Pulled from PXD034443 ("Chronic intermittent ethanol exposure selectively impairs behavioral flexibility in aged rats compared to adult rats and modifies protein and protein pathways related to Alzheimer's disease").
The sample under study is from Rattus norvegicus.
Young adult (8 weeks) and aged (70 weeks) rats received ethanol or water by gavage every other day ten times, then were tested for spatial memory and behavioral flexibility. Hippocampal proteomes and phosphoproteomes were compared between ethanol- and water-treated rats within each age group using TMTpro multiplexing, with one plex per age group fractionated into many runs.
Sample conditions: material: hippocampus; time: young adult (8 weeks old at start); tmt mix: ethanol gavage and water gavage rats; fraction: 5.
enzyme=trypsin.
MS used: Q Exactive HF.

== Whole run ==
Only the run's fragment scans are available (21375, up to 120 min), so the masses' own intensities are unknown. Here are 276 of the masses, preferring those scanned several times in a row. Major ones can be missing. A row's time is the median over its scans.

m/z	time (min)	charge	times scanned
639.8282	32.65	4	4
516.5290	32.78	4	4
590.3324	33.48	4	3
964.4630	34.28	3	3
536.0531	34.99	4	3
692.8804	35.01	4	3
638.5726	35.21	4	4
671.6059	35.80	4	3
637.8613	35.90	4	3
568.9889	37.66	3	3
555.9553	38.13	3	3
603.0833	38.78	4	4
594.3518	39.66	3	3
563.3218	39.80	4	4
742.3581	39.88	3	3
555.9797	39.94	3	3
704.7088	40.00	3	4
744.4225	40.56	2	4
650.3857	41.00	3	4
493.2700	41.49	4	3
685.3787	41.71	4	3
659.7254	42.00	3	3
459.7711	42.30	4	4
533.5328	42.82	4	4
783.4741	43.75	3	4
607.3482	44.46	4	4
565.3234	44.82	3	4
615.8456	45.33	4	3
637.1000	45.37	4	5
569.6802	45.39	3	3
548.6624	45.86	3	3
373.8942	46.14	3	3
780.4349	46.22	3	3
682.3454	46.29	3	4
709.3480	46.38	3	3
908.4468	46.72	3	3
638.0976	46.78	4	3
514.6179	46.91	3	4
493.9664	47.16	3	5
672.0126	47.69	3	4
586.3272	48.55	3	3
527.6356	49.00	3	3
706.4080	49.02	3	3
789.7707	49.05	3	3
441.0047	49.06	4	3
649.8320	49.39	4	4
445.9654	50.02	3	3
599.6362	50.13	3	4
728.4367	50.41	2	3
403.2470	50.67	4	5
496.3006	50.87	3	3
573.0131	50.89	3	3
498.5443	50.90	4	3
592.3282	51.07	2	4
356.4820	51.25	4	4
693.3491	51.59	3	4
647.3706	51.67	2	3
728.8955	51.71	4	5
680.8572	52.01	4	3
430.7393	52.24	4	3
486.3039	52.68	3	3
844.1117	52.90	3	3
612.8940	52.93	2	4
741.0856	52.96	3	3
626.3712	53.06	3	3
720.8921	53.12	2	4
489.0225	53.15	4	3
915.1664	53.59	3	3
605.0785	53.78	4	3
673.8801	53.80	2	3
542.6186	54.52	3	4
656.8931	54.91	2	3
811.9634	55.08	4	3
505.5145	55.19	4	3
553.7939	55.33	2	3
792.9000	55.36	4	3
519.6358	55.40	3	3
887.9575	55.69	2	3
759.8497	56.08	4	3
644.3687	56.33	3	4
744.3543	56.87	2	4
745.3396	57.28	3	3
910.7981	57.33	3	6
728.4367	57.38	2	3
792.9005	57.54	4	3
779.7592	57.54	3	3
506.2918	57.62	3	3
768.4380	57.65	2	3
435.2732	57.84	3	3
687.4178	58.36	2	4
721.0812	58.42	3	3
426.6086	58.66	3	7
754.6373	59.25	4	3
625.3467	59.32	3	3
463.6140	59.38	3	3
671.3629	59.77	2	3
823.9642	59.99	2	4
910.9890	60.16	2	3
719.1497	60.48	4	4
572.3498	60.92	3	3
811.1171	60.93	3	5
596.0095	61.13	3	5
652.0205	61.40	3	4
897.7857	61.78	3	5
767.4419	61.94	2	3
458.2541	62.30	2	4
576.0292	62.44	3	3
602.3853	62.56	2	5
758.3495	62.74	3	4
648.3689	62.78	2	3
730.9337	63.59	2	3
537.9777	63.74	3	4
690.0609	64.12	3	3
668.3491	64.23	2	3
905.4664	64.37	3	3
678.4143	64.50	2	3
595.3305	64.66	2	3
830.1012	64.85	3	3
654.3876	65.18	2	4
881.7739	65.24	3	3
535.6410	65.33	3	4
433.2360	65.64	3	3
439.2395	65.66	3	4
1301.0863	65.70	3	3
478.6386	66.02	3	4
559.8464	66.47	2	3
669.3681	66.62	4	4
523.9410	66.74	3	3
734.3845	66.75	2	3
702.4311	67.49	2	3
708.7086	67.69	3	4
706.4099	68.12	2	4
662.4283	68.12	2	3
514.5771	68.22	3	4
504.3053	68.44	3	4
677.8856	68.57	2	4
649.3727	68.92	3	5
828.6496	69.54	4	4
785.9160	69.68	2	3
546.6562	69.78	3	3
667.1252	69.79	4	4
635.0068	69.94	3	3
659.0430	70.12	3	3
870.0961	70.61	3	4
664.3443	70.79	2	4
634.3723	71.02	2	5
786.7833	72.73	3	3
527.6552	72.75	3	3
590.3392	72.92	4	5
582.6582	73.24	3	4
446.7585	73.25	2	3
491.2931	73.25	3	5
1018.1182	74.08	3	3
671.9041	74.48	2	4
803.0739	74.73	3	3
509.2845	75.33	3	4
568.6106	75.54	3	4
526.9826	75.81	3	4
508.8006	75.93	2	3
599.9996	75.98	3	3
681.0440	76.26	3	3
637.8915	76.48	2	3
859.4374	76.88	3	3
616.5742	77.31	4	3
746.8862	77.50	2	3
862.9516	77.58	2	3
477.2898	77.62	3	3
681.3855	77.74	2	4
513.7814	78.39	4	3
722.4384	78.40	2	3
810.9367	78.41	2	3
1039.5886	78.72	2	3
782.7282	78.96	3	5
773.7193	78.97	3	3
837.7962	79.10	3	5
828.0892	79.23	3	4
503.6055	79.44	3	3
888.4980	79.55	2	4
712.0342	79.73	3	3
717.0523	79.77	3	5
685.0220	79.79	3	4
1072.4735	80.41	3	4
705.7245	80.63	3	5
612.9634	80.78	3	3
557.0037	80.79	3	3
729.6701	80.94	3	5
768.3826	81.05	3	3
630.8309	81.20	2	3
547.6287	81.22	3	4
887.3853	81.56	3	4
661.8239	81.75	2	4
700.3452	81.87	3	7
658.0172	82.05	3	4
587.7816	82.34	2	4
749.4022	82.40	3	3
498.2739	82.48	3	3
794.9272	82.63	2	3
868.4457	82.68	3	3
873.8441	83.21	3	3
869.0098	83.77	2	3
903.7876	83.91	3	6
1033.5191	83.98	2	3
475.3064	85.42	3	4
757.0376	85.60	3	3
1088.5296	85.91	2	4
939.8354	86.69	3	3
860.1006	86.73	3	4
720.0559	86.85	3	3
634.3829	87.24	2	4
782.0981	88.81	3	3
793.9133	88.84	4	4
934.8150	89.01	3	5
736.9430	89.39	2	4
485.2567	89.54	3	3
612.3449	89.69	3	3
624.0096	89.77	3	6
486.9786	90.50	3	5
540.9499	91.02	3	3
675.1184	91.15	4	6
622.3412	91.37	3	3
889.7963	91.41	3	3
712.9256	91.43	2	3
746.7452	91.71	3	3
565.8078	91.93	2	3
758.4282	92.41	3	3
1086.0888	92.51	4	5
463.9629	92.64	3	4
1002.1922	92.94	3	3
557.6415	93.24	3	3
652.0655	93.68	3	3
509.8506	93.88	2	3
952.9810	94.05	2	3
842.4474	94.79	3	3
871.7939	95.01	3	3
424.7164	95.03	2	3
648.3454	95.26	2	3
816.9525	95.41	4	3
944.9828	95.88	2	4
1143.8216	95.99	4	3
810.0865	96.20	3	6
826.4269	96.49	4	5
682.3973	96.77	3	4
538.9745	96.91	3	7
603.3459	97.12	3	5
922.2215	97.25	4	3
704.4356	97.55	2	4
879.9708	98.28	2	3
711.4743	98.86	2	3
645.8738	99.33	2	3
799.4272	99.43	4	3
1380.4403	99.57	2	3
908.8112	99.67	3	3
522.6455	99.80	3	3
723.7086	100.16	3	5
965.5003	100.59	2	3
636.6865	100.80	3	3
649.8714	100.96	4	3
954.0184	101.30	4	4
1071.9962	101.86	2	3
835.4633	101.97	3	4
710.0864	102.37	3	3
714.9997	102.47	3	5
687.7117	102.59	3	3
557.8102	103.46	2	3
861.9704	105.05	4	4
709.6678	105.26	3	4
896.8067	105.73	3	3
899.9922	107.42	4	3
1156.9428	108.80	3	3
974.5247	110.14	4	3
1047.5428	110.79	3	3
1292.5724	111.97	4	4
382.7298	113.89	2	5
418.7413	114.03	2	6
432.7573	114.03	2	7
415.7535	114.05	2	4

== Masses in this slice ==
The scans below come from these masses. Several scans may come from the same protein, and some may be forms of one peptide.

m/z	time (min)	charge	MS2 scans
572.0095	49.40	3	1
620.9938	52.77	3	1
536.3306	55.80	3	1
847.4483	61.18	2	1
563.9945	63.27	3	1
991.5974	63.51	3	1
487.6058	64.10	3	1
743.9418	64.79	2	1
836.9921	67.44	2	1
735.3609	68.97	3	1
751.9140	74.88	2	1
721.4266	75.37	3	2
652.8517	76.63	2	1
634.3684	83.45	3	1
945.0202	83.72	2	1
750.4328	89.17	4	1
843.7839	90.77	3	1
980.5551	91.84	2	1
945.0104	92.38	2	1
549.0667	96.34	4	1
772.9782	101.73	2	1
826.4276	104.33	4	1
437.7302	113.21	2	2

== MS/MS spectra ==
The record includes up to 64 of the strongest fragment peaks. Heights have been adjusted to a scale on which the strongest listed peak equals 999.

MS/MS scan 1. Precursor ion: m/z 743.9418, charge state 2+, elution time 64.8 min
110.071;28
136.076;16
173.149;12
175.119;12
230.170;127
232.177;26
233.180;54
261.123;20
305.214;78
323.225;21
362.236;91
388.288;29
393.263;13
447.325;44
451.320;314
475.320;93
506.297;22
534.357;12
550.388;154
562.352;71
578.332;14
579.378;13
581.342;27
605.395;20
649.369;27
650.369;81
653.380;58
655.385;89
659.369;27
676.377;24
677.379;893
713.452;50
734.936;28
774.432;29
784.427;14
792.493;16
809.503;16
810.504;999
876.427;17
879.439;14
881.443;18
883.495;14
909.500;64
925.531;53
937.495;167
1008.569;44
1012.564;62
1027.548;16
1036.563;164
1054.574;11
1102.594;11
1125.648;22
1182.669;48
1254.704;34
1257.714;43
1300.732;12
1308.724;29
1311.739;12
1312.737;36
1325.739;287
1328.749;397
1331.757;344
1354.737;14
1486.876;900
Possible sequences: {"[+304.2071]-GLSDPYVK[+304.2071]": "high"}
Fragment assignments: 810.504 is y4, 1486.876 is prec, 677.379 is b4, 451.320 is y1, 937.495 is b6, 1036.563 is b7, 550.388 is y2, 475.320 is b2, 362.236 is b1, 305.214 is whole tag, 562.352 is b3, 909.500 is a6, 1012.564 is y6, 925.531 is y5, 713.452 is y3, 447.325 is a2, 1008.569 is a7, 774.432 is b5, 734.936 is prec-H2O^2, 659.369 is b4-H2O, 1125.648 is y7, 261.123 is int. PY, 136.076 is imm Y, 792.493 is y4-H2O, 534.357 is a3

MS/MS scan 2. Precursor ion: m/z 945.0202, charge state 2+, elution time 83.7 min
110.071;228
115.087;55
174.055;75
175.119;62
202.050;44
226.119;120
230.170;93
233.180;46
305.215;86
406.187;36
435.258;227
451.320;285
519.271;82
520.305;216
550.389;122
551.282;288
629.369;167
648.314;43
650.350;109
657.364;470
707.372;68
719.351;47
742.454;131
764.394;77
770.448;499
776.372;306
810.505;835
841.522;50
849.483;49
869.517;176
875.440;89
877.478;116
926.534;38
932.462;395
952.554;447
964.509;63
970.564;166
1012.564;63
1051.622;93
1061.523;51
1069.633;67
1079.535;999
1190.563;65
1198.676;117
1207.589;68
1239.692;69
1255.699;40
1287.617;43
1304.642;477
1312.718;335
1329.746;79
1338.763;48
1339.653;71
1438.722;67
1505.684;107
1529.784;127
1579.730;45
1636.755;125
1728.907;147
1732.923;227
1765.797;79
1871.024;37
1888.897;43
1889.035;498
Compared with scan 1, the neutral mass is about 402.16 Da heavier. The peaks in common include scan 1's y1, y2, y4 and y6. Shifted by that mass: scan 1's b1 to 764.394 (b5 here), b2 to 877.478 (b6 here), b3 to 964.509 (b7 here), b4 to 1079.535 (b8 here), b6 to 1339.653 (b10 here).
Possible sequences: {"[+304.2071]-MDVGGLSDPYVK[+304.2071]": "high"}
Fragment assignments: 1079.535 is b8, 810.505 is y4, 1889.035 is prec, 551.282 is b2, 451.320 is y1, 550.389 is y2, 877.478 is b6, 650.350 is b3, 305.215 is whole tag, 764.394 is b5, 1339.653 is b10, 1239.692 is y9, 707.372 is b4, 1438.722 is b11, 964.509 is b7, 1012.564 is y6, 1061.523 is b8-H2O, 849.483 is a6, 1338.763 is y10

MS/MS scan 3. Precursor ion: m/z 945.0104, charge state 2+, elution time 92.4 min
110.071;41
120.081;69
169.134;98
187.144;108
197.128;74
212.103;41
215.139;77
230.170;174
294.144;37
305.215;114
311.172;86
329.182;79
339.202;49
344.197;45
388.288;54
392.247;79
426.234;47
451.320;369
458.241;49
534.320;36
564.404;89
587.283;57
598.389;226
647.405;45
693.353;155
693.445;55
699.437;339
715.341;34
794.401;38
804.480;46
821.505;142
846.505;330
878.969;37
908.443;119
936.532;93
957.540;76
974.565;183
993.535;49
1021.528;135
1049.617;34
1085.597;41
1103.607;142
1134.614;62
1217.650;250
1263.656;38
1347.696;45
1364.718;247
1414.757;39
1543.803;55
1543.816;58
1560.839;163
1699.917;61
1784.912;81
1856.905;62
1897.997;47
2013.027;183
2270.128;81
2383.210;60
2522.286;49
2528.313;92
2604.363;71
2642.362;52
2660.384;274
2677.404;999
Possible sequences: {"TLNPVFNEQFTFK[+304.2071]": "high"}
Fragment assignments: 451.320 is y1, 699.437 is y3, 846.505 is y4, 1217.650 is y7, 1364.718 is y8, 598.389 is y2, 974.565 is y5, 1560.839 is y10, 1103.607 is y6, 305.215 is whole tag, 187.144 is a2, 311.172 is b3-H2O, 329.182 is b3, 215.139 is b2, 957.540 is y5-NH3, 197.128 is b2-H2O, 120.081 is imm F, 1543.816 is y10-NH3, 587.283 is int. PVFNE, 458.241 is int. NPVF, 426.234 is b4, 344.197 is int. PVF, 1347.696 is y8-NH3, 212.103 is int. NP, 1085.597 is y6-H2O, 715.341 is int. PVFNEQ

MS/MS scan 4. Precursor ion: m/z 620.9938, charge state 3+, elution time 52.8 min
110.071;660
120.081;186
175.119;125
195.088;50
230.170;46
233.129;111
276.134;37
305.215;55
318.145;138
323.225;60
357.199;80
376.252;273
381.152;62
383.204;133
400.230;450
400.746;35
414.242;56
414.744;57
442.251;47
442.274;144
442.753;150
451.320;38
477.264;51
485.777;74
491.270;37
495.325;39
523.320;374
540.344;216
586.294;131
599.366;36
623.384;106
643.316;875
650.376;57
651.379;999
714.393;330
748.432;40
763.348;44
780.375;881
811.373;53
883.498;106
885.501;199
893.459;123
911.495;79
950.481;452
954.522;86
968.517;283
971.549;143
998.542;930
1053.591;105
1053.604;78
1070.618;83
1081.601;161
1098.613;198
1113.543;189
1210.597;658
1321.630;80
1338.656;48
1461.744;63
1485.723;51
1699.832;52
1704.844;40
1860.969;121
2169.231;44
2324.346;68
Possible sequences: {"[+304.2071]-AFQPYGLHGGEPGAR": "high"}
Fragment assignments: 651.379 is b3, 780.375 is y8, 643.316 is y7, 110.071 is imm H, 1210.597 is y12, 950.481 is y10, 400.230 is y4, 523.320 is b2, 968.517 is b6, 376.252 is b1, 1113.543 is y11, 120.081 is imm F, 1081.601 is b7, 318.145 is int. PYG, 383.204 is y4-NH3, 586.294 is y6, 175.119 is y1, 893.459 is y9, 1860.969 is prec, 623.384 is a3, 883.498 is a5, 1321.630 is y13-NH3, 911.495 is b5, 1053.604 is a7, 1461.744 is b11, 381.152 is int. HGGE, 305.215 is whole tag, 1485.723 is y14, 195.088 is int. HG, 1338.656 is y13, 763.348 is y8-NH3, 748.432 is b4, 495.325 is a2, 276.134 is int. FQ

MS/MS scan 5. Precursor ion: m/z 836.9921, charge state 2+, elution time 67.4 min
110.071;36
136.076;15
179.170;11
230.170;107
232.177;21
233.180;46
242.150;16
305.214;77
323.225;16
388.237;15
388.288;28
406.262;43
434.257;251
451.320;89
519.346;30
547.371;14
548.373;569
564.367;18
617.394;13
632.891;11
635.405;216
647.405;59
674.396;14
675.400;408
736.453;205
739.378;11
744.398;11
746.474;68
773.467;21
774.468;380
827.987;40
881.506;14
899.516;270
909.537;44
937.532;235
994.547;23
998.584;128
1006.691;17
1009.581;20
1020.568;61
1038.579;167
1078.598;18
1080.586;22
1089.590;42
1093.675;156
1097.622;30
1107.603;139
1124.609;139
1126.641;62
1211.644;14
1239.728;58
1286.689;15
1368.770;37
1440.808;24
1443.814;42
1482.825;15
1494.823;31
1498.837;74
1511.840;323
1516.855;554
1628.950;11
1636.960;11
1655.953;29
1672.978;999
Possible sequences: {"[+304.2071]-ELQVYTSPK[+304.2071]": "high"}
Fragment assignments: 1672.978 is prec, 548.373 is y2, 675.400 is b3, 774.468 is b4, 899.516 is y5, 434.257 is b1, 937.532 is b5, 635.405 is y3, 736.453 is y4, 1038.579 is b6, 1107.603 is b7-H2O, 998.584 is y6, 451.320 is y1, 305.214 is whole tag, 746.474 is a4, 1126.641 is y7, 1020.568 is b6-H2O, 647.405 is a3, 1239.728 is y8, 909.537 is a5, 406.262 is a1, 827.987 is prec-H2O^2, 519.346 is a2, 242.150 is int. LQ, 136.076 is imm Y, 881.506 is y5-H2O, 617.394 is y3-H2O

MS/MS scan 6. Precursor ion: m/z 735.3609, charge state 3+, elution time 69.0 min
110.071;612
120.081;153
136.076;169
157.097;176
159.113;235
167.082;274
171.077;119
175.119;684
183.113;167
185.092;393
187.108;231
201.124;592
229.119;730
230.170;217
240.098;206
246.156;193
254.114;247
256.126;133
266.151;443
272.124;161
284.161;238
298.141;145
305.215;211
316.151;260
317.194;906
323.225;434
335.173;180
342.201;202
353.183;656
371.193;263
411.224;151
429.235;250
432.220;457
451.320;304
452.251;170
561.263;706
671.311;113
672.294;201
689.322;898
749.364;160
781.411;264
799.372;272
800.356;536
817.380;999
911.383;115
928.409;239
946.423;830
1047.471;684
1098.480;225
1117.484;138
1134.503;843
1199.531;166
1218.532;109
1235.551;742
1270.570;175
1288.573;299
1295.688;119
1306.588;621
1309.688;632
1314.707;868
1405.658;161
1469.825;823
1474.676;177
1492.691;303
Possible sequences: {"LDLSPSVSVATSTEQQEDAAR": "high"}
Fragment assignments: 817.380 is y7, 317.194 is y3, 689.322 is y6, 1134.503 is y10, 946.423 is y8, 1235.551 is y11, 229.119 is b2, 561.263 is y5, 175.119 is y1, 1047.471 is y9, 1306.588 is y12, 201.124 is a2, 800.356 is y7-NH3, 432.220 is y4, 266.151 is int. PSV-H2O, 185.092 is int. SP, 1492.691 is y14, 1288.573 is y12-H2O, 167.082 is int. SP-H2O, 799.372 is y7-H2O, 781.411 is b8-H2O, 371.193 is int. SPSV, 316.151 is int. DLS, 429.235 is b4, 254.114 is int. SPS-H2O, 928.409 is y8-H2O, 284.161 is int. PSV, 159.113 is int. SV-CO, 187.108 is int. SV, 342.201 is b3, 672.294 is y6-NH3, 246.156 is y2, 1474.676 is y14-H2O, 157.097 is int. SP-CO, 272.124 is int. SPS, 1405.658 is y13, 411.224 is b4-H2O, 298.141 is int. DLS-H2O, 1117.484 is y10-NH3, 671.311 is y6-H2O, 1218.532 is y11-NH3

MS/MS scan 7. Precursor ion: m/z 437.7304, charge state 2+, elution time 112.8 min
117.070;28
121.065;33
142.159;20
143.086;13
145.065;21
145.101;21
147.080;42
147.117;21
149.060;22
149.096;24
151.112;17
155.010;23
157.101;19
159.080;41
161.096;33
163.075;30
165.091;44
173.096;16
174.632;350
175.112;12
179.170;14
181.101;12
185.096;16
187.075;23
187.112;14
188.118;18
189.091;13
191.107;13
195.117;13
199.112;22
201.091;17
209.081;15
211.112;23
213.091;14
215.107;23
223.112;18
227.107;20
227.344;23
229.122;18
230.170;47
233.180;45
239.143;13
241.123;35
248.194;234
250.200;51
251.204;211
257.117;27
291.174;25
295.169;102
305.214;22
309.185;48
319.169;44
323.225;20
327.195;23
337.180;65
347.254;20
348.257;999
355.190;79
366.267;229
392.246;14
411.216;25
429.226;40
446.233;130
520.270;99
Possible sequences: unknown

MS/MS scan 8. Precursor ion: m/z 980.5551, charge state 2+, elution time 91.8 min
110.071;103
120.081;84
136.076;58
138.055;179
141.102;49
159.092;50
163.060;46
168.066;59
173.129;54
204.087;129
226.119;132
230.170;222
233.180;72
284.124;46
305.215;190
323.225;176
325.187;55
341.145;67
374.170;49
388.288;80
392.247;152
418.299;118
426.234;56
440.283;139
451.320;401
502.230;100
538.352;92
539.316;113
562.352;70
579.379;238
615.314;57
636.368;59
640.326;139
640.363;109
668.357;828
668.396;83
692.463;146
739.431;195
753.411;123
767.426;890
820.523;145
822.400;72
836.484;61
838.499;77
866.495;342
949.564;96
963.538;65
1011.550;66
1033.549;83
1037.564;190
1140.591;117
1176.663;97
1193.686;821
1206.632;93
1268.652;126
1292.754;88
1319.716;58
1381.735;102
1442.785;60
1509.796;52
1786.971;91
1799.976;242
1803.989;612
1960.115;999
Possible sequences: {"[+304.2071]-SFEVPFEQIQK[+304.2071]": "high"}
Fragment assignments: 1960.115 is prec, 767.426 is b4, 668.357 is b3, 1193.686 is y7, 451.320 is y1, 579.379 is y2, 739.431 is a4, 305.215 is whole tag, 392.247 is b1, 692.463 is y3, 820.523 is y4, 1268.652 is b8, 1140.591 is b7, 539.316 is b2, 640.363 is a3, 1381.735 is b9, 502.230 is int. PFEQ, 1176.663 is y7-NH3, 949.564 is y5, 1292.754 is y8, 120.081 is imm F, 562.352 is y2-NH3, 1011.550 is b6, 615.314 is int. PFEQI, 1509.796 is b10, 374.170 is int. PFE

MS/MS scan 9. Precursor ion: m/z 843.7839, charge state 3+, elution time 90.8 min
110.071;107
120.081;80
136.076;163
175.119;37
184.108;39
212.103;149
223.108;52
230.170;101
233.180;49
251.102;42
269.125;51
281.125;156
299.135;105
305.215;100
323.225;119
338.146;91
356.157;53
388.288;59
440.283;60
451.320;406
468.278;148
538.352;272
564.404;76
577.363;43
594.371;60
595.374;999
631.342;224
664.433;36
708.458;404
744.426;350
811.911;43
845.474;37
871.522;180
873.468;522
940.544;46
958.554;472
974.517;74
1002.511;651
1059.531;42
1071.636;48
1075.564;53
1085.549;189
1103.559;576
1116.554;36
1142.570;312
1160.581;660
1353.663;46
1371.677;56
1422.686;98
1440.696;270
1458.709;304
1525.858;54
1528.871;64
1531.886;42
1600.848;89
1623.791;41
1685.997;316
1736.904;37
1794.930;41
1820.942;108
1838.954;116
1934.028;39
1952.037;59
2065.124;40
Possible sequences: {"[+304.2071]-YYLEETGPNSISYLGSK[+304.2071]": "high"}
Fragment assignments: 595.374 is y3, 1160.581 is b7, 1002.511 is b5, 1103.559 is b6, 873.468 is b4, 958.554 is y6, 451.320 is y1, 708.458 is y4, 744.426 is b3, 1142.570 is b7-H2O, 1458.709 is b10, 538.352 is y2, 1440.696 is b10-H2O, 631.342 is b2, 1085.549 is b6-H2O, 871.522 is y5, 136.076 is imm Y, 281.125 is int. PNS-H2O, 212.103 is int. PN, 468.278 is b1, 299.135 is int. PNS, 305.215 is whole tag, 974.517 is a5, 440.283 is a1, 1371.677 is b9, 356.157 is int. GPNS, 1075.564 is a6, 223.108 is int. SY-CO, 269.125 is int. GPN, 1071.636 is y7, 940.544 is y6-H2O, 1353.663 is b9-H2O, 577.363 is y3-H2O, 251.102 is int. SY, 184.108 is int. PN-CO, 845.474 is a4

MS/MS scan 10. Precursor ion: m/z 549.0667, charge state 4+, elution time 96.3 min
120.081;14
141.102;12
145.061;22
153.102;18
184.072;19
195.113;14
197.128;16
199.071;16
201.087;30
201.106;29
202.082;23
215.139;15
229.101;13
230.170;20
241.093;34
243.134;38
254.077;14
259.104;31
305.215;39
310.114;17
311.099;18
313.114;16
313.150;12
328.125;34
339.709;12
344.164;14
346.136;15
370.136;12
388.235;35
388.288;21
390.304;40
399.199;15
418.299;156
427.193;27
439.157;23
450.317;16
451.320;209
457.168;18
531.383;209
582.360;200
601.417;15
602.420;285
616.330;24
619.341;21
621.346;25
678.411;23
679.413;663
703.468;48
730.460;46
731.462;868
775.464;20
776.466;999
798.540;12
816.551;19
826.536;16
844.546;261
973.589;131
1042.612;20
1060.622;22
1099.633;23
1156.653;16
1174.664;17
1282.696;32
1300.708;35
Possible sequences: {"[+304.2071]-IIAELESGGGSVPPMK[+304.2071]": "high"}
Fragment assignments: 776.466 is y4, 731.462 is b4, 679.413 is y3, 602.420 is b3, 844.546 is b5, 531.383 is b2, 451.320 is y1, 582.360 is y2, 418.299 is b1, 973.589 is b6, 703.468 is a4, 390.304 is a1, 305.215 is whole tag, 243.134 is int. EL, 1300.708 is b11-H2O, 259.104 is int. SGGG, 201.087 is int. AE, 201.106 is int. PM-CO, 202.082 is int. SGG, 1099.633 is b8-H2O, 145.061 is int. SG, 1060.622 is b7, 1042.612 is b7-H2O, 184.072 is int. SGG-H2O, 816.551 is a5, 1174.664 is b9, 1156.653 is b9-H2O, 826.536 is b5-H2O, 197.128 is int. VP, 215.139 is int. EL-CO, 195.113 is int. PP, 229.101 is int. PM

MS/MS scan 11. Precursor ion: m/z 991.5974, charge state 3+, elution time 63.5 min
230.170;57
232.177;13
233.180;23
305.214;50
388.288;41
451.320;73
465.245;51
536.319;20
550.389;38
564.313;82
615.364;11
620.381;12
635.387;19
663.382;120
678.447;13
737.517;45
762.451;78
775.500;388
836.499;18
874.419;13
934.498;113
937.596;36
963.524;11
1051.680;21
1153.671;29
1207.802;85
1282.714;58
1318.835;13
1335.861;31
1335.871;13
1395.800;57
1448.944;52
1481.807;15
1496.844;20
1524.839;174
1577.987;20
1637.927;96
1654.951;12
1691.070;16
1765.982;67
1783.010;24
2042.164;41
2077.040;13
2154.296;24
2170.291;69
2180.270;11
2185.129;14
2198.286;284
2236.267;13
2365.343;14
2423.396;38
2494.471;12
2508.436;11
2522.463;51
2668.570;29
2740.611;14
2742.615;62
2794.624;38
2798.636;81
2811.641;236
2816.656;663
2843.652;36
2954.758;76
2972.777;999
Possible sequences: {"[+304.2071]-K[+304.2071]AESEELEIQK[+304.2071]PQVK[+304.2071]": "high"}
Fragment assignments: 2972.777 is prec, 775.500 is y4, 2198.286 is b11, 1524.839 is b8, 1637.927 is b9, 1207.802 is y5, 451.320 is y1, 2170.291 is a11, 1765.982 is b10, 1282.714 is b6, 1395.800 is b7, 1448.944 is y7, 2522.463 is b14, 305.214 is whole tag, 737.517 is b1, 550.389 is y2, 2423.396 is b13, 937.596 is b3, 1335.861 is y6, 1153.671 is b5, 1496.844 is a8, 1577.987 is y8, 1691.070 is y9, 678.447 is y3, 1318.835 is y6-NH3, 2236.267 is y14, 2494.471 is a14, 2180.270 is b11-H2O

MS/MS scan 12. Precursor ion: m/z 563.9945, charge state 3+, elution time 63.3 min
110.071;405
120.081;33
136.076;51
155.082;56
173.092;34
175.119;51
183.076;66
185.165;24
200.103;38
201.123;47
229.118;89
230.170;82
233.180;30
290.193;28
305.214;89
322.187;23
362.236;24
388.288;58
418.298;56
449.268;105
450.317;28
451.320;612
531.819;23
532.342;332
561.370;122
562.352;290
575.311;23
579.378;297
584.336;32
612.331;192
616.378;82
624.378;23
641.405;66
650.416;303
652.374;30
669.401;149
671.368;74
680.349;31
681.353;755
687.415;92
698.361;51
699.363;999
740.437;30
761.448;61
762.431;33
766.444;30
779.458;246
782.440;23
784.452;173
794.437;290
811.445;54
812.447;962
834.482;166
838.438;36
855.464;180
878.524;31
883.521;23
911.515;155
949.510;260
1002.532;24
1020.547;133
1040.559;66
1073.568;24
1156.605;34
Possible sequences: {"[+304.2071]-GSYSLVEAQK[+304.2071]": "high"}
Fragment assignments: 699.363 is b4, 812.447 is b5, 681.353 is b4-H2O, 451.320 is y1, 650.416 is y3, 579.378 is y2, 794.437 is b5-H2O, 562.352 is y2-NH3, 779.458 is y4, 612.331 is b3, 784.452 is a5, 911.515 is b6, 561.370 is y2-H2O, 449.268 is b2, 305.214 is whole tag, 229.118 is int. VE, 671.368 is a4, 1040.559 is b7, 761.448 is y4-H2O, 136.076 is imm Y, 201.123 is int. SL, 200.103 is int. AQ, 762.431 is y4-NH3, 584.336 is a3, 878.524 is y5, 290.193 is y2^2, 362.236 is b1, 883.521 is a6

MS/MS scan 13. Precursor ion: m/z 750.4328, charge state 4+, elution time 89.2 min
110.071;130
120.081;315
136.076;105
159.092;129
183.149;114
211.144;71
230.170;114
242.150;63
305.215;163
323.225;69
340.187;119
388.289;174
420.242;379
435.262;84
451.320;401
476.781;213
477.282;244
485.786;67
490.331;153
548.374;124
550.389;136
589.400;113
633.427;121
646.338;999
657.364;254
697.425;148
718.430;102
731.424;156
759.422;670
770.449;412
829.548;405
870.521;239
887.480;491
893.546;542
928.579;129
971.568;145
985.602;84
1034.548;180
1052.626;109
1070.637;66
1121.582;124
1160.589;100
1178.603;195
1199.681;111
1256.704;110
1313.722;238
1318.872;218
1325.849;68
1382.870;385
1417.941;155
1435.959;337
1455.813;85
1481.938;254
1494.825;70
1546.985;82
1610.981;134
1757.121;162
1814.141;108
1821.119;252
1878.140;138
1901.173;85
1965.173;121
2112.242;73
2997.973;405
Possible sequences: {"[+304.2071]-DPEIQFSGPLEVGK[+304.2071]PVM[+15.9949]VK[+304.2071]": "high"}
Fragment assignments: 646.338 is b3, 759.422 is b4, 893.546 is y5, 887.480 is b5, 829.548 is y5-CH4SO, 451.320 is y1, 1382.870 is y7, 420.242 is b1, 120.081 is imm F, 1481.938 is y8, 1821.119 is y11, 1318.872 is y7-CH4SO, 1178.603 is b8, 1034.548 is b6, 305.215 is whole tag, 1757.121 is y11-CH4SO, 731.424 is a4, 1417.941 is y8-CH4SO, 490.331 is int. GK[+304.2071], 697.425 is y3, 1878.140 is y12, 550.389 is y2, 1610.981 is y9, 928.579 is int. PLEVGK[+304.2071], 1121.582 is b7, 633.427 is y3-CH4SO, 1965.173 is y13, 340.187 is int. PEI, 183.149 is int. PL-CO, 589.400 is int. VGK[+304.2071], 1814.141 is y12-CH4SO, 1160.589 is b8-H2O, 1901.173 is y13-CH4SO, 1546.985 is y9-CH4SO, 2112.242 is y14, 211.144 is int. PL, 1325.849 is y6, 242.150 is int. IQ

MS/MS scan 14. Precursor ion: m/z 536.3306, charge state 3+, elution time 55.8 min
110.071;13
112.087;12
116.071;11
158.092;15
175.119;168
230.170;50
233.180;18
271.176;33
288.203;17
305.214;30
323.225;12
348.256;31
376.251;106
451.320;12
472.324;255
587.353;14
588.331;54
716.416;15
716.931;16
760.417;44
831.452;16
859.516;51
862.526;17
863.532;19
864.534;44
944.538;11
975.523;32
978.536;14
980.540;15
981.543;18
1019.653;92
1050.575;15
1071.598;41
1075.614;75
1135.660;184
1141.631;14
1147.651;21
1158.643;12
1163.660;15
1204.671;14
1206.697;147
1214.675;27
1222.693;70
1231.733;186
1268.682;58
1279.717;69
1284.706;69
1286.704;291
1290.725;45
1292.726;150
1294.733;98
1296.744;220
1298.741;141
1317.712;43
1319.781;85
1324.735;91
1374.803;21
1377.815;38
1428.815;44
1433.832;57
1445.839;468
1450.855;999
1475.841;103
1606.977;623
Possible sequences: {"[+304.2071]-APDK[+304.2071]DAILR": "high"}
Fragment assignments: 1606.977 is prec, 472.324 is y4, 1231.733 is y8, 1135.660 is b5, 175.119 is y1, 1206.697 is b6, 376.251 is b1, 1019.653 is y6, 1319.781 is b7, 588.331 is b3, 760.417 is int. PDK[+304.2071]D, 271.176 is y2-NH3, 348.256 is a1, 305.214 is whole tag, 288.203 is y2, 716.931 is b8^2, 831.452 is int. PDK[+304.2071]DA, 158.092 is y1-NH3, 587.353 is y5, 112.087 is imm R-NH3, 944.538 is int. PDK[+304.2071]DAI

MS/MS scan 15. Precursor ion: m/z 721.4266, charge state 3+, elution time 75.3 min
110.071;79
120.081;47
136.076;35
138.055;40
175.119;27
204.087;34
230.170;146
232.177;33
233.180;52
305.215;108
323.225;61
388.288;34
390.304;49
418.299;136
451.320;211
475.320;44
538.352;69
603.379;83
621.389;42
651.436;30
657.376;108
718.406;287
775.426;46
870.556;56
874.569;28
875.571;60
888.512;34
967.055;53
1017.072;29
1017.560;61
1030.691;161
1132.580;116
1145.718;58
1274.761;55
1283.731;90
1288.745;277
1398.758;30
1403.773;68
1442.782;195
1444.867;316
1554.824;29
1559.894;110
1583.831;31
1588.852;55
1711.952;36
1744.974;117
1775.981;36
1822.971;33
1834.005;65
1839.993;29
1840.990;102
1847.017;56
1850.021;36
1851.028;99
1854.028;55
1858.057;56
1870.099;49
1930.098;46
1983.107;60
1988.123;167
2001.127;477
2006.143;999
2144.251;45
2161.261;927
Possible sequences: {"[+304.2071]-LGQN[+0.9840]GIEDFK[+304.2071]K[+304.2071]": "high"}
Fragment assignments: 1444.867 is y7, 718.406 is b4, 451.320 is y1, 1030.691 is y3, 418.299 is b1, 1744.974 is y10, 1132.580 is b8, 1559.894 is y8, 305.215 is whole tag, 603.379 is b3, 1017.560 is b7, 1145.718 is y4, 1274.761 is y5, 390.304 is a1, 120.081 is imm F, 775.426 is b5, 475.320 is b2, 1711.952 is b10, 888.512 is b6

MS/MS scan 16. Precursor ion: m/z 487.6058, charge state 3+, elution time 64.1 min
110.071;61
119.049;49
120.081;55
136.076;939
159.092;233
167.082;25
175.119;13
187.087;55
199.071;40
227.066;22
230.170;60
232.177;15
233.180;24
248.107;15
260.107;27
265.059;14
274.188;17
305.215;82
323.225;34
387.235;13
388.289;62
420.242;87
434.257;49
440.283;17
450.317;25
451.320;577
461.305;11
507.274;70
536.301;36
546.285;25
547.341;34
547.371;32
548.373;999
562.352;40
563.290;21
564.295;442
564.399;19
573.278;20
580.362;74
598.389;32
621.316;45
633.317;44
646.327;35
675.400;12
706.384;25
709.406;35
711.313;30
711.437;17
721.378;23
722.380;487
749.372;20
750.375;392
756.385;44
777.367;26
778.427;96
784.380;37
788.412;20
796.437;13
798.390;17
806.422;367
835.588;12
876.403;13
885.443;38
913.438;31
Possible sequences: {"[+304.2071]-DSGWYPK[+304.2071]": "high"}
Fragment assignments: 548.373 is y2, 136.076 is imm Y, 451.320 is y1, 722.380 is a4, 564.295 is b3, 750.375 is b4, 159.092 is imm W, 420.242 is b1, 305.215 is whole tag, 507.274 is b2, 885.443 is a5, 536.301 is a3, 913.438 is b5, 546.285 is b3-H2O, 711.437 is y3

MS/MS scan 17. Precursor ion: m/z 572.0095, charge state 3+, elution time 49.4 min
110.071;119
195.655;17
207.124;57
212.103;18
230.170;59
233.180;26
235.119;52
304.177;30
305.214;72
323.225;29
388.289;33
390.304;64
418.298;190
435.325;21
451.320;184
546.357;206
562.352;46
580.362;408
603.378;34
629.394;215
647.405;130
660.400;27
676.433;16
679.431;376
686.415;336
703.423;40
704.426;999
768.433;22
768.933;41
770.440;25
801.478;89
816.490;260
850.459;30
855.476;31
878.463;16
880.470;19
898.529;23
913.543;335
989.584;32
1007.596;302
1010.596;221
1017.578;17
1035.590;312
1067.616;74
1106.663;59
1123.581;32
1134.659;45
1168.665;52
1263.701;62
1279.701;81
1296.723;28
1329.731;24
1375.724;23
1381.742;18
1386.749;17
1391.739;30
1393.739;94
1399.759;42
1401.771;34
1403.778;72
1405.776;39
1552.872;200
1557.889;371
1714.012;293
Possible sequences: {"[+304.2071]-IQTGPPHVEK[+304.2071]": "high"}
Fragment assignments: 704.426 is b4, 580.362 is y2, 679.431 is y3, 686.415 is b4-H2O, 913.543 is y5, 1035.590 is b7, 1007.596 is a7, 1714.012 is prec, 816.490 is y4, 1010.596 is y6, 629.394 is b3-H2O, 546.357 is b2, 418.298 is b1, 451.320 is y1, 647.405 is b3, 110.071 is imm H, 801.478 is b5, 1279.701 is y9-NH3, 1067.616 is y7, 305.214 is whole tag, 390.304 is a1, 1263.701 is b9, 1106.663 is a8, 207.124 is int. PH-CO, 235.119 is int. PH, 1168.665 is y8, 562.352 is y2-H2O, 1134.659 is b8, 1296.723 is y9, 898.529 is b6, 1017.578 is b7-H2O, 676.433 is a4

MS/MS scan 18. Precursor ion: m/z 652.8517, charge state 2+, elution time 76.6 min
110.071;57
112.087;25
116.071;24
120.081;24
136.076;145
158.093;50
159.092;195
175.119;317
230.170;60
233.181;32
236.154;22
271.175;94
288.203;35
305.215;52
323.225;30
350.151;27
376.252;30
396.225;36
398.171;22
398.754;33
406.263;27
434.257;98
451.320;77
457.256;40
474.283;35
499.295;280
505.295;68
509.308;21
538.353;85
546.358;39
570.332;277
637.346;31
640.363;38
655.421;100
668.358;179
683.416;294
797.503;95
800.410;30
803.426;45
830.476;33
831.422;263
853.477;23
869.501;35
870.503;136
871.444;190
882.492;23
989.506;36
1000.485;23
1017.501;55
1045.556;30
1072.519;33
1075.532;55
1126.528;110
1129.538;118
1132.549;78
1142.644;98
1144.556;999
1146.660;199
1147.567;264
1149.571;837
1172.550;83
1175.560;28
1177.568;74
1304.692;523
Possible sequences: {"[+304.2071]-EAYYWLR": "high"}
Fragment assignments: 1304.692 is prec, 175.119 is y1, 831.422 is b4, 159.092 is imm W, 871.444 is y6, 668.358 is b3, 136.076 is imm Y, 434.257 is b1, 271.175 is y2-NH3, 505.295 is b2, 1017.501 is b5, 305.215 is whole tag, 158.093 is y1-NH3, 803.426 is a4, 457.256 is y3-NH3, 640.363 is a3, 989.506 is a5, 288.203 is y2, 474.283 is y3, 637.346 is y4, 800.410 is y5, 406.263 is a1, 112.087 is imm R-NH3, 398.171 is int. AYY

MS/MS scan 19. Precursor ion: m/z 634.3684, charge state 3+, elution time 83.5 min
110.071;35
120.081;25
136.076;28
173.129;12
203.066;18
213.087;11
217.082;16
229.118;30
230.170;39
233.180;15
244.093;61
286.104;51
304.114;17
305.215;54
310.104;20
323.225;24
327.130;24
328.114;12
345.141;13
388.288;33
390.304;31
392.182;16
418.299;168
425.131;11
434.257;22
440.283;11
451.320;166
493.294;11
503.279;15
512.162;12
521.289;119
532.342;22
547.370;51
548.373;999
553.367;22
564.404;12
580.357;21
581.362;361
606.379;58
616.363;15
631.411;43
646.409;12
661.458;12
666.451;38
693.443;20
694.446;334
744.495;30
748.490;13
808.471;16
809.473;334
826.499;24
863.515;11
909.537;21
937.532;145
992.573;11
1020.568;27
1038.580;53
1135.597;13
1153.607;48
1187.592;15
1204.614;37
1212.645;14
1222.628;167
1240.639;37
Possible sequences: {"[+304.2071]-LYIDQTDSIPK[+304.2071]": "high"}
Fragment assignments: 548.373 is y2, 581.362 is b2, 809.473 is b4, 694.446 is b3, 418.299 is b1, 1222.628 is b8-H2O, 451.320 is y1, 937.532 is b5, 244.093 is int. DQ, 305.215 is whole tag, 1038.580 is b6, 286.104 is int. TDS-H2O, 1153.607 is b7, 666.451 is a3, 1240.639 is b8, 390.304 is a1, 229.118 is int. ID, 136.076 is imm Y, 1020.568 is b6-H2O, 327.130 is int. DQT-H2O, 553.367 is a2, 909.537 is a5, 203.066 is int. DS, 304.114 is int. TDS, 217.082 is int. TD, 392.182 is int. YID, 1212.645 is a8, 1135.597 is b7-H2O, 748.490 is y4, 345.141 is int. DQT, 661.458 is y3, 863.515 is y5

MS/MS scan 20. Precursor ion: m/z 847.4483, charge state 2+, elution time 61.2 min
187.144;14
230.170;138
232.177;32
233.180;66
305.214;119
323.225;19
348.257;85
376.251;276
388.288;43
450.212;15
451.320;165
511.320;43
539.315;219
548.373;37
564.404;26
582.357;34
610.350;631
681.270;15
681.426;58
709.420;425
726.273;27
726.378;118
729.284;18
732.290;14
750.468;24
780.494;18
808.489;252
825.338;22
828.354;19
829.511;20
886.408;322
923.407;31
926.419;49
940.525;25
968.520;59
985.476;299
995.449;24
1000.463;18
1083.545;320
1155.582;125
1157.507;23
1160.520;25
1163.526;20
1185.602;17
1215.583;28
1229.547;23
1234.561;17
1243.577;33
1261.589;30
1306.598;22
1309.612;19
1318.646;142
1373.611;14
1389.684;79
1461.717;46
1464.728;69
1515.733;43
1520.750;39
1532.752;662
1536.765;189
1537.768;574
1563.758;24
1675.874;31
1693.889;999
Possible sequences: {"[+304.2071]-AYAVVC[+57.0215]DC[+57.0215]K[+304.2071]": "high"}
Fragment assignments: 1693.889 is prec, 610.350 is b3, 709.420 is b4, 886.408 is y4, 1083.545 is b7, 985.476 is y5, 376.251 is b1, 808.489 is b5, 539.315 is b2, 451.320 is y1, 1318.646 is y8, 1155.582 is y7, 305.214 is whole tag, 726.378 is y3, 348.257 is a1, 968.520 is b6, 681.426 is a4, 511.320 is a2, 582.357 is a3, 1243.577 is b8, 1215.583 is a8, 940.525 is a6, 780.494 is a5

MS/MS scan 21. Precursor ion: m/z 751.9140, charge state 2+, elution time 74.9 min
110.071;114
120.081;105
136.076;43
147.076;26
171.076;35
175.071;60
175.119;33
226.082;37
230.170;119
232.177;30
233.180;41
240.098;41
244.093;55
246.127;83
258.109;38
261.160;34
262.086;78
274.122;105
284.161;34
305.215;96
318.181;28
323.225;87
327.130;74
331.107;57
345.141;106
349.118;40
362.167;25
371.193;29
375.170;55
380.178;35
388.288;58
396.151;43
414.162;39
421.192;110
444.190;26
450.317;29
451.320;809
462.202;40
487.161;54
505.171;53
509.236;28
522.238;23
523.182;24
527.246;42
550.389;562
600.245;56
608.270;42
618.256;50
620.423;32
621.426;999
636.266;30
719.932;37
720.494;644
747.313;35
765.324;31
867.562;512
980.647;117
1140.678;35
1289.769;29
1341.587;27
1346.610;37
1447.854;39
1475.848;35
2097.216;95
Possible sequences: {"SSSTC[+57.0215]LFVAVK[+304.2071]": "high"}
Fragment assignments: 621.426 is y3, 451.320 is y1, 720.494 is y4, 550.389 is y2, 867.562 is y5, 980.647 is y6, 421.192 is int. C[+57.0215]LF, 345.141 is b4-H2O, 120.081 is imm F, 274.122 is int. C[+57.0215]L, 305.215 is whole tag, 246.127 is int. C[+57.0215]L-CO, 262.086 is int. TC[+57.0215], 175.071 is b2, 331.107 is int. STC[+57.0215]-H2O, 375.170 is int. TC[+57.0215]L, 244.093 is b3-H2O, 505.171 is b5-H2O, 618.256 is b6-H2O, 608.270 is a6, 462.202 is int. STC[+57.0215]L, 349.118 is int. STC[+57.0215], 1140.678 is y7, 261.160 is int. LF, 765.324 is b7-H2O, 636.266 is b6, 318.181 is int. FVA, 147.076 is a2, 523.182 is b5, 522.238 is int. TC[+57.0215]LF

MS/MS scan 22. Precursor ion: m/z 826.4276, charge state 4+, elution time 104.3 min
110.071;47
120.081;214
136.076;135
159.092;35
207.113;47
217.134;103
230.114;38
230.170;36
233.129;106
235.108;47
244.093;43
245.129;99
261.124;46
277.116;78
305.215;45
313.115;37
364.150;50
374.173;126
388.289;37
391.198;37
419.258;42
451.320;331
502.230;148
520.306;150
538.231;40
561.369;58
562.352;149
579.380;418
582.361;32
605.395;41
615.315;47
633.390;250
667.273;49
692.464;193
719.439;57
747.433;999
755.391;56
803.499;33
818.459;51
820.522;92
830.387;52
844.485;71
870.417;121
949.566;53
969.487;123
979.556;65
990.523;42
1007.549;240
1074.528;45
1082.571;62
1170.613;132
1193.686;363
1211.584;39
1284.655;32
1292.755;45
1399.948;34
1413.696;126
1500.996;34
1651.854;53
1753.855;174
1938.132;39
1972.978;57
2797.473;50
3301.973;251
Compared with scan 8, this peptide measures about 1342.59 Da heavier. Recurring here: scan 8's y1, y2, y3, y4, y5, y7 and y8.
Possible sequences: {"[+304.2071]-NTLNPYYNESFSFEVPFEQIQK[+304.2071]": "high"}
Fragment assignments: 747.433 is b4, 579.380 is y2, 1193.686 is y7, 451.320 is y1, 633.390 is b3, 1007.549 is b6, 120.081 is imm F, 692.464 is y3, 520.306 is b2, 562.352 is y2-NH3, 502.230 is int. PFEQ, 136.076 is imm Y, 1170.613 is b7, 1413.696 is b9, 374.173 is int. PFE, 233.129 is int. PY-CO, 217.134 is int. PF-CO, 245.129 is int. PF, 820.522 is y4, 277.116 is int. FE, 844.485 is b5, 979.556 is a6, 561.369 is y2-H2O, 719.439 is a4, 1651.854 is prec^2, 949.566 is y5, 364.150 is int. ESF, 667.273 is int. PYYNE, 207.113 is int. SF-CO, 235.108 is int. SF, 615.315 is int. PFEQI, 261.124 is int. PY, 305.215 is whole tag, 1292.755 is y8, 244.093 is int. NE, 990.523 is b6-NH3, 419.258 is b1, 605.395 is a3, 538.231 is int. NPYY, 803.499 is y4-NH3, 1284.655 is b8

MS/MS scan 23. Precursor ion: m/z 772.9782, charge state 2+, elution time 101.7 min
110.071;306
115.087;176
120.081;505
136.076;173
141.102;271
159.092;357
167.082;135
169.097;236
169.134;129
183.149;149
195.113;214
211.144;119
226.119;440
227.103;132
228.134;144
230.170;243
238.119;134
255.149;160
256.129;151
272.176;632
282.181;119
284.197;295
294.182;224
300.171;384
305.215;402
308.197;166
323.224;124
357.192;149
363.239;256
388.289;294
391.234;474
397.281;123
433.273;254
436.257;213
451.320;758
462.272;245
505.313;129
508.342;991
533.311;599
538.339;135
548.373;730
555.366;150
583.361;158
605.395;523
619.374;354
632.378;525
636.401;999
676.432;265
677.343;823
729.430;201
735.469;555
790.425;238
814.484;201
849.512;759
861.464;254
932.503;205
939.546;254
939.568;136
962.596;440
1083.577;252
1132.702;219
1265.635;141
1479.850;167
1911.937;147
Possible sequences: {"WLLGLLNVQGK[+304.2071]": "high"}
Fragment assignments: 636.401 is y3, 508.342 is y2, 849.512 is y5, 451.320 is y1, 272.176 is a2, 735.469 is y4, 962.596 is y6, 305.215 is whole tag, 300.171 is b2, 159.092 is imm W, 619.374 is y3-NH3, 284.197 is int. LLG, 1132.702 is y8, 583.361 is b5, 555.366 is a5, 538.339 is y7^2, 397.281 is int. LLGL

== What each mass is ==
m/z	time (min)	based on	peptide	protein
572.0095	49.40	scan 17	[+304.2071]-IQTGPPHVEK[+304.2071]	Oplah
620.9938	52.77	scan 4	[+304.2071]-AFQPYGLHGGEPGAR	Oplah
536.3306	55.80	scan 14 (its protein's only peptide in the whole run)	[+304.2071]-APDK[+304.2071]DAILR	Ubac1 (rests on one peptide)
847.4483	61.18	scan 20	[+304.2071]-AYAVVC[+57.0215]DC[+57.0215]K[+304.2071]	Cdc42bpb
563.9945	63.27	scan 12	[+304.2071]-GSYSLVEAQK[+304.2071]	Vcam1
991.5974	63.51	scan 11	[+304.2071]-K[+304.2071]AESEELEIQK[+304.2071]PQVK[+304.2071]	Srcin1
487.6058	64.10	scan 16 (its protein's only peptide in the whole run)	[+304.2071]-DSGWYPK[+304.2071]	Oxsm (rests on one peptide)
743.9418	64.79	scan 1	[+304.2071]-GLSDPYVK[+304.2071]	Syt1 (or a close relative)
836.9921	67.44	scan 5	[+304.2071]-ELQVYTSPK[+304.2071]	Vcam1
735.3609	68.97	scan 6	LDLSPSVSVATSTEQQEDAAR	Cdc42bpb
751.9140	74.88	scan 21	SSSTC[+57.0215]LFVAVK[+304.2071]	Cdc42bpb
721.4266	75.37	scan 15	[+304.2071]-LGQN[+0.9840]GIEDFK[+304.2071]K[+304.2071]	Cdc42bpb (or a close relative)
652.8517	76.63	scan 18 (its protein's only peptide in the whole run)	[+304.2071]-EAYYWLR	Stt3a (rests on one peptide)
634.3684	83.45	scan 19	[+304.2071]-LYIDQTDSIPK[+304.2071]	Vcam1
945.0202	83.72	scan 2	[+304.2071]-MDVGGLSDPYVK[+304.2071]	Syt1 (or a close relative)
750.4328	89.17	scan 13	[+304.2071]-DPEIQFSGPLEVGK[+304.2071]PVM[+15.9949]VK[+304.2071]	Vcam1
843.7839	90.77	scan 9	[+304.2071]-YYLEETGPNSISYLGSK[+304.2071]	Mlycd
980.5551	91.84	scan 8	[+304.2071]-SFEVPFEQIQK[+304.2071]	Syt1
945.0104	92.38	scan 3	TLNPVFNEQFTFK[+304.2071]	Syt1
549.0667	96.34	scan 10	[+304.2071]-IIAELESGGGSVPPMK[+304.2071]	Srcin1
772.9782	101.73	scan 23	WLLGLLNVQGK[+304.2071]	Mlycd
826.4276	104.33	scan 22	[+304.2071]-NTLNPYYNESFSFEVPFEQIQK[+304.2071]	Syt1
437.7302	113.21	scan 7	unlabelled	-

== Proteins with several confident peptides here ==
- Scans 1, 2, 3, 8 and 22: 5 peptides of Synaptotagmin-1 (Syt1, P21707). These scans cover residues 201-213, 302-313 and 333-354 of its 421 residues. 2 of the peptides could also come from a close relative.
- Scans 4 and 17: 2 peptides of 5-oxoprolinase (Oplah, P97608). These scans cover residues 652-661 and 1200-1214 of its 1288 residues.
- Scans 5, 12, 13 and 19: 4 peptides of Vascular cell adhesion protein 1 (Vcam1, P29534). These scans cover residues 118-136, 199-209, 216-224 and 727-736 of its 739 residues.
- Scans 6, 15, 20 and 21: 4 peptides of Serine/threonine-protein kinase MRCK beta (Cdc42bpb, Q7TT49). These scans cover residues 328-338, 981-1001, 1118-1126 and 1341-1351 of its 1713 residues. 1 of the peptides could also come from a close relative.
- Scans 9 and 23: 2 peptides of Malonyl-CoA decarboxylase, mitochondrial (Mlycd, Q920F5). These scans cover residues 336-346 and 455-471 of its 492 residues.
- Scans 10 and 11: 2 peptides of SRC kinase signaling inhibitor 1 (Srcin1, Q9QXY2). These scans cover residues 1074-1088 and 1119-1134 of its 1197 residues.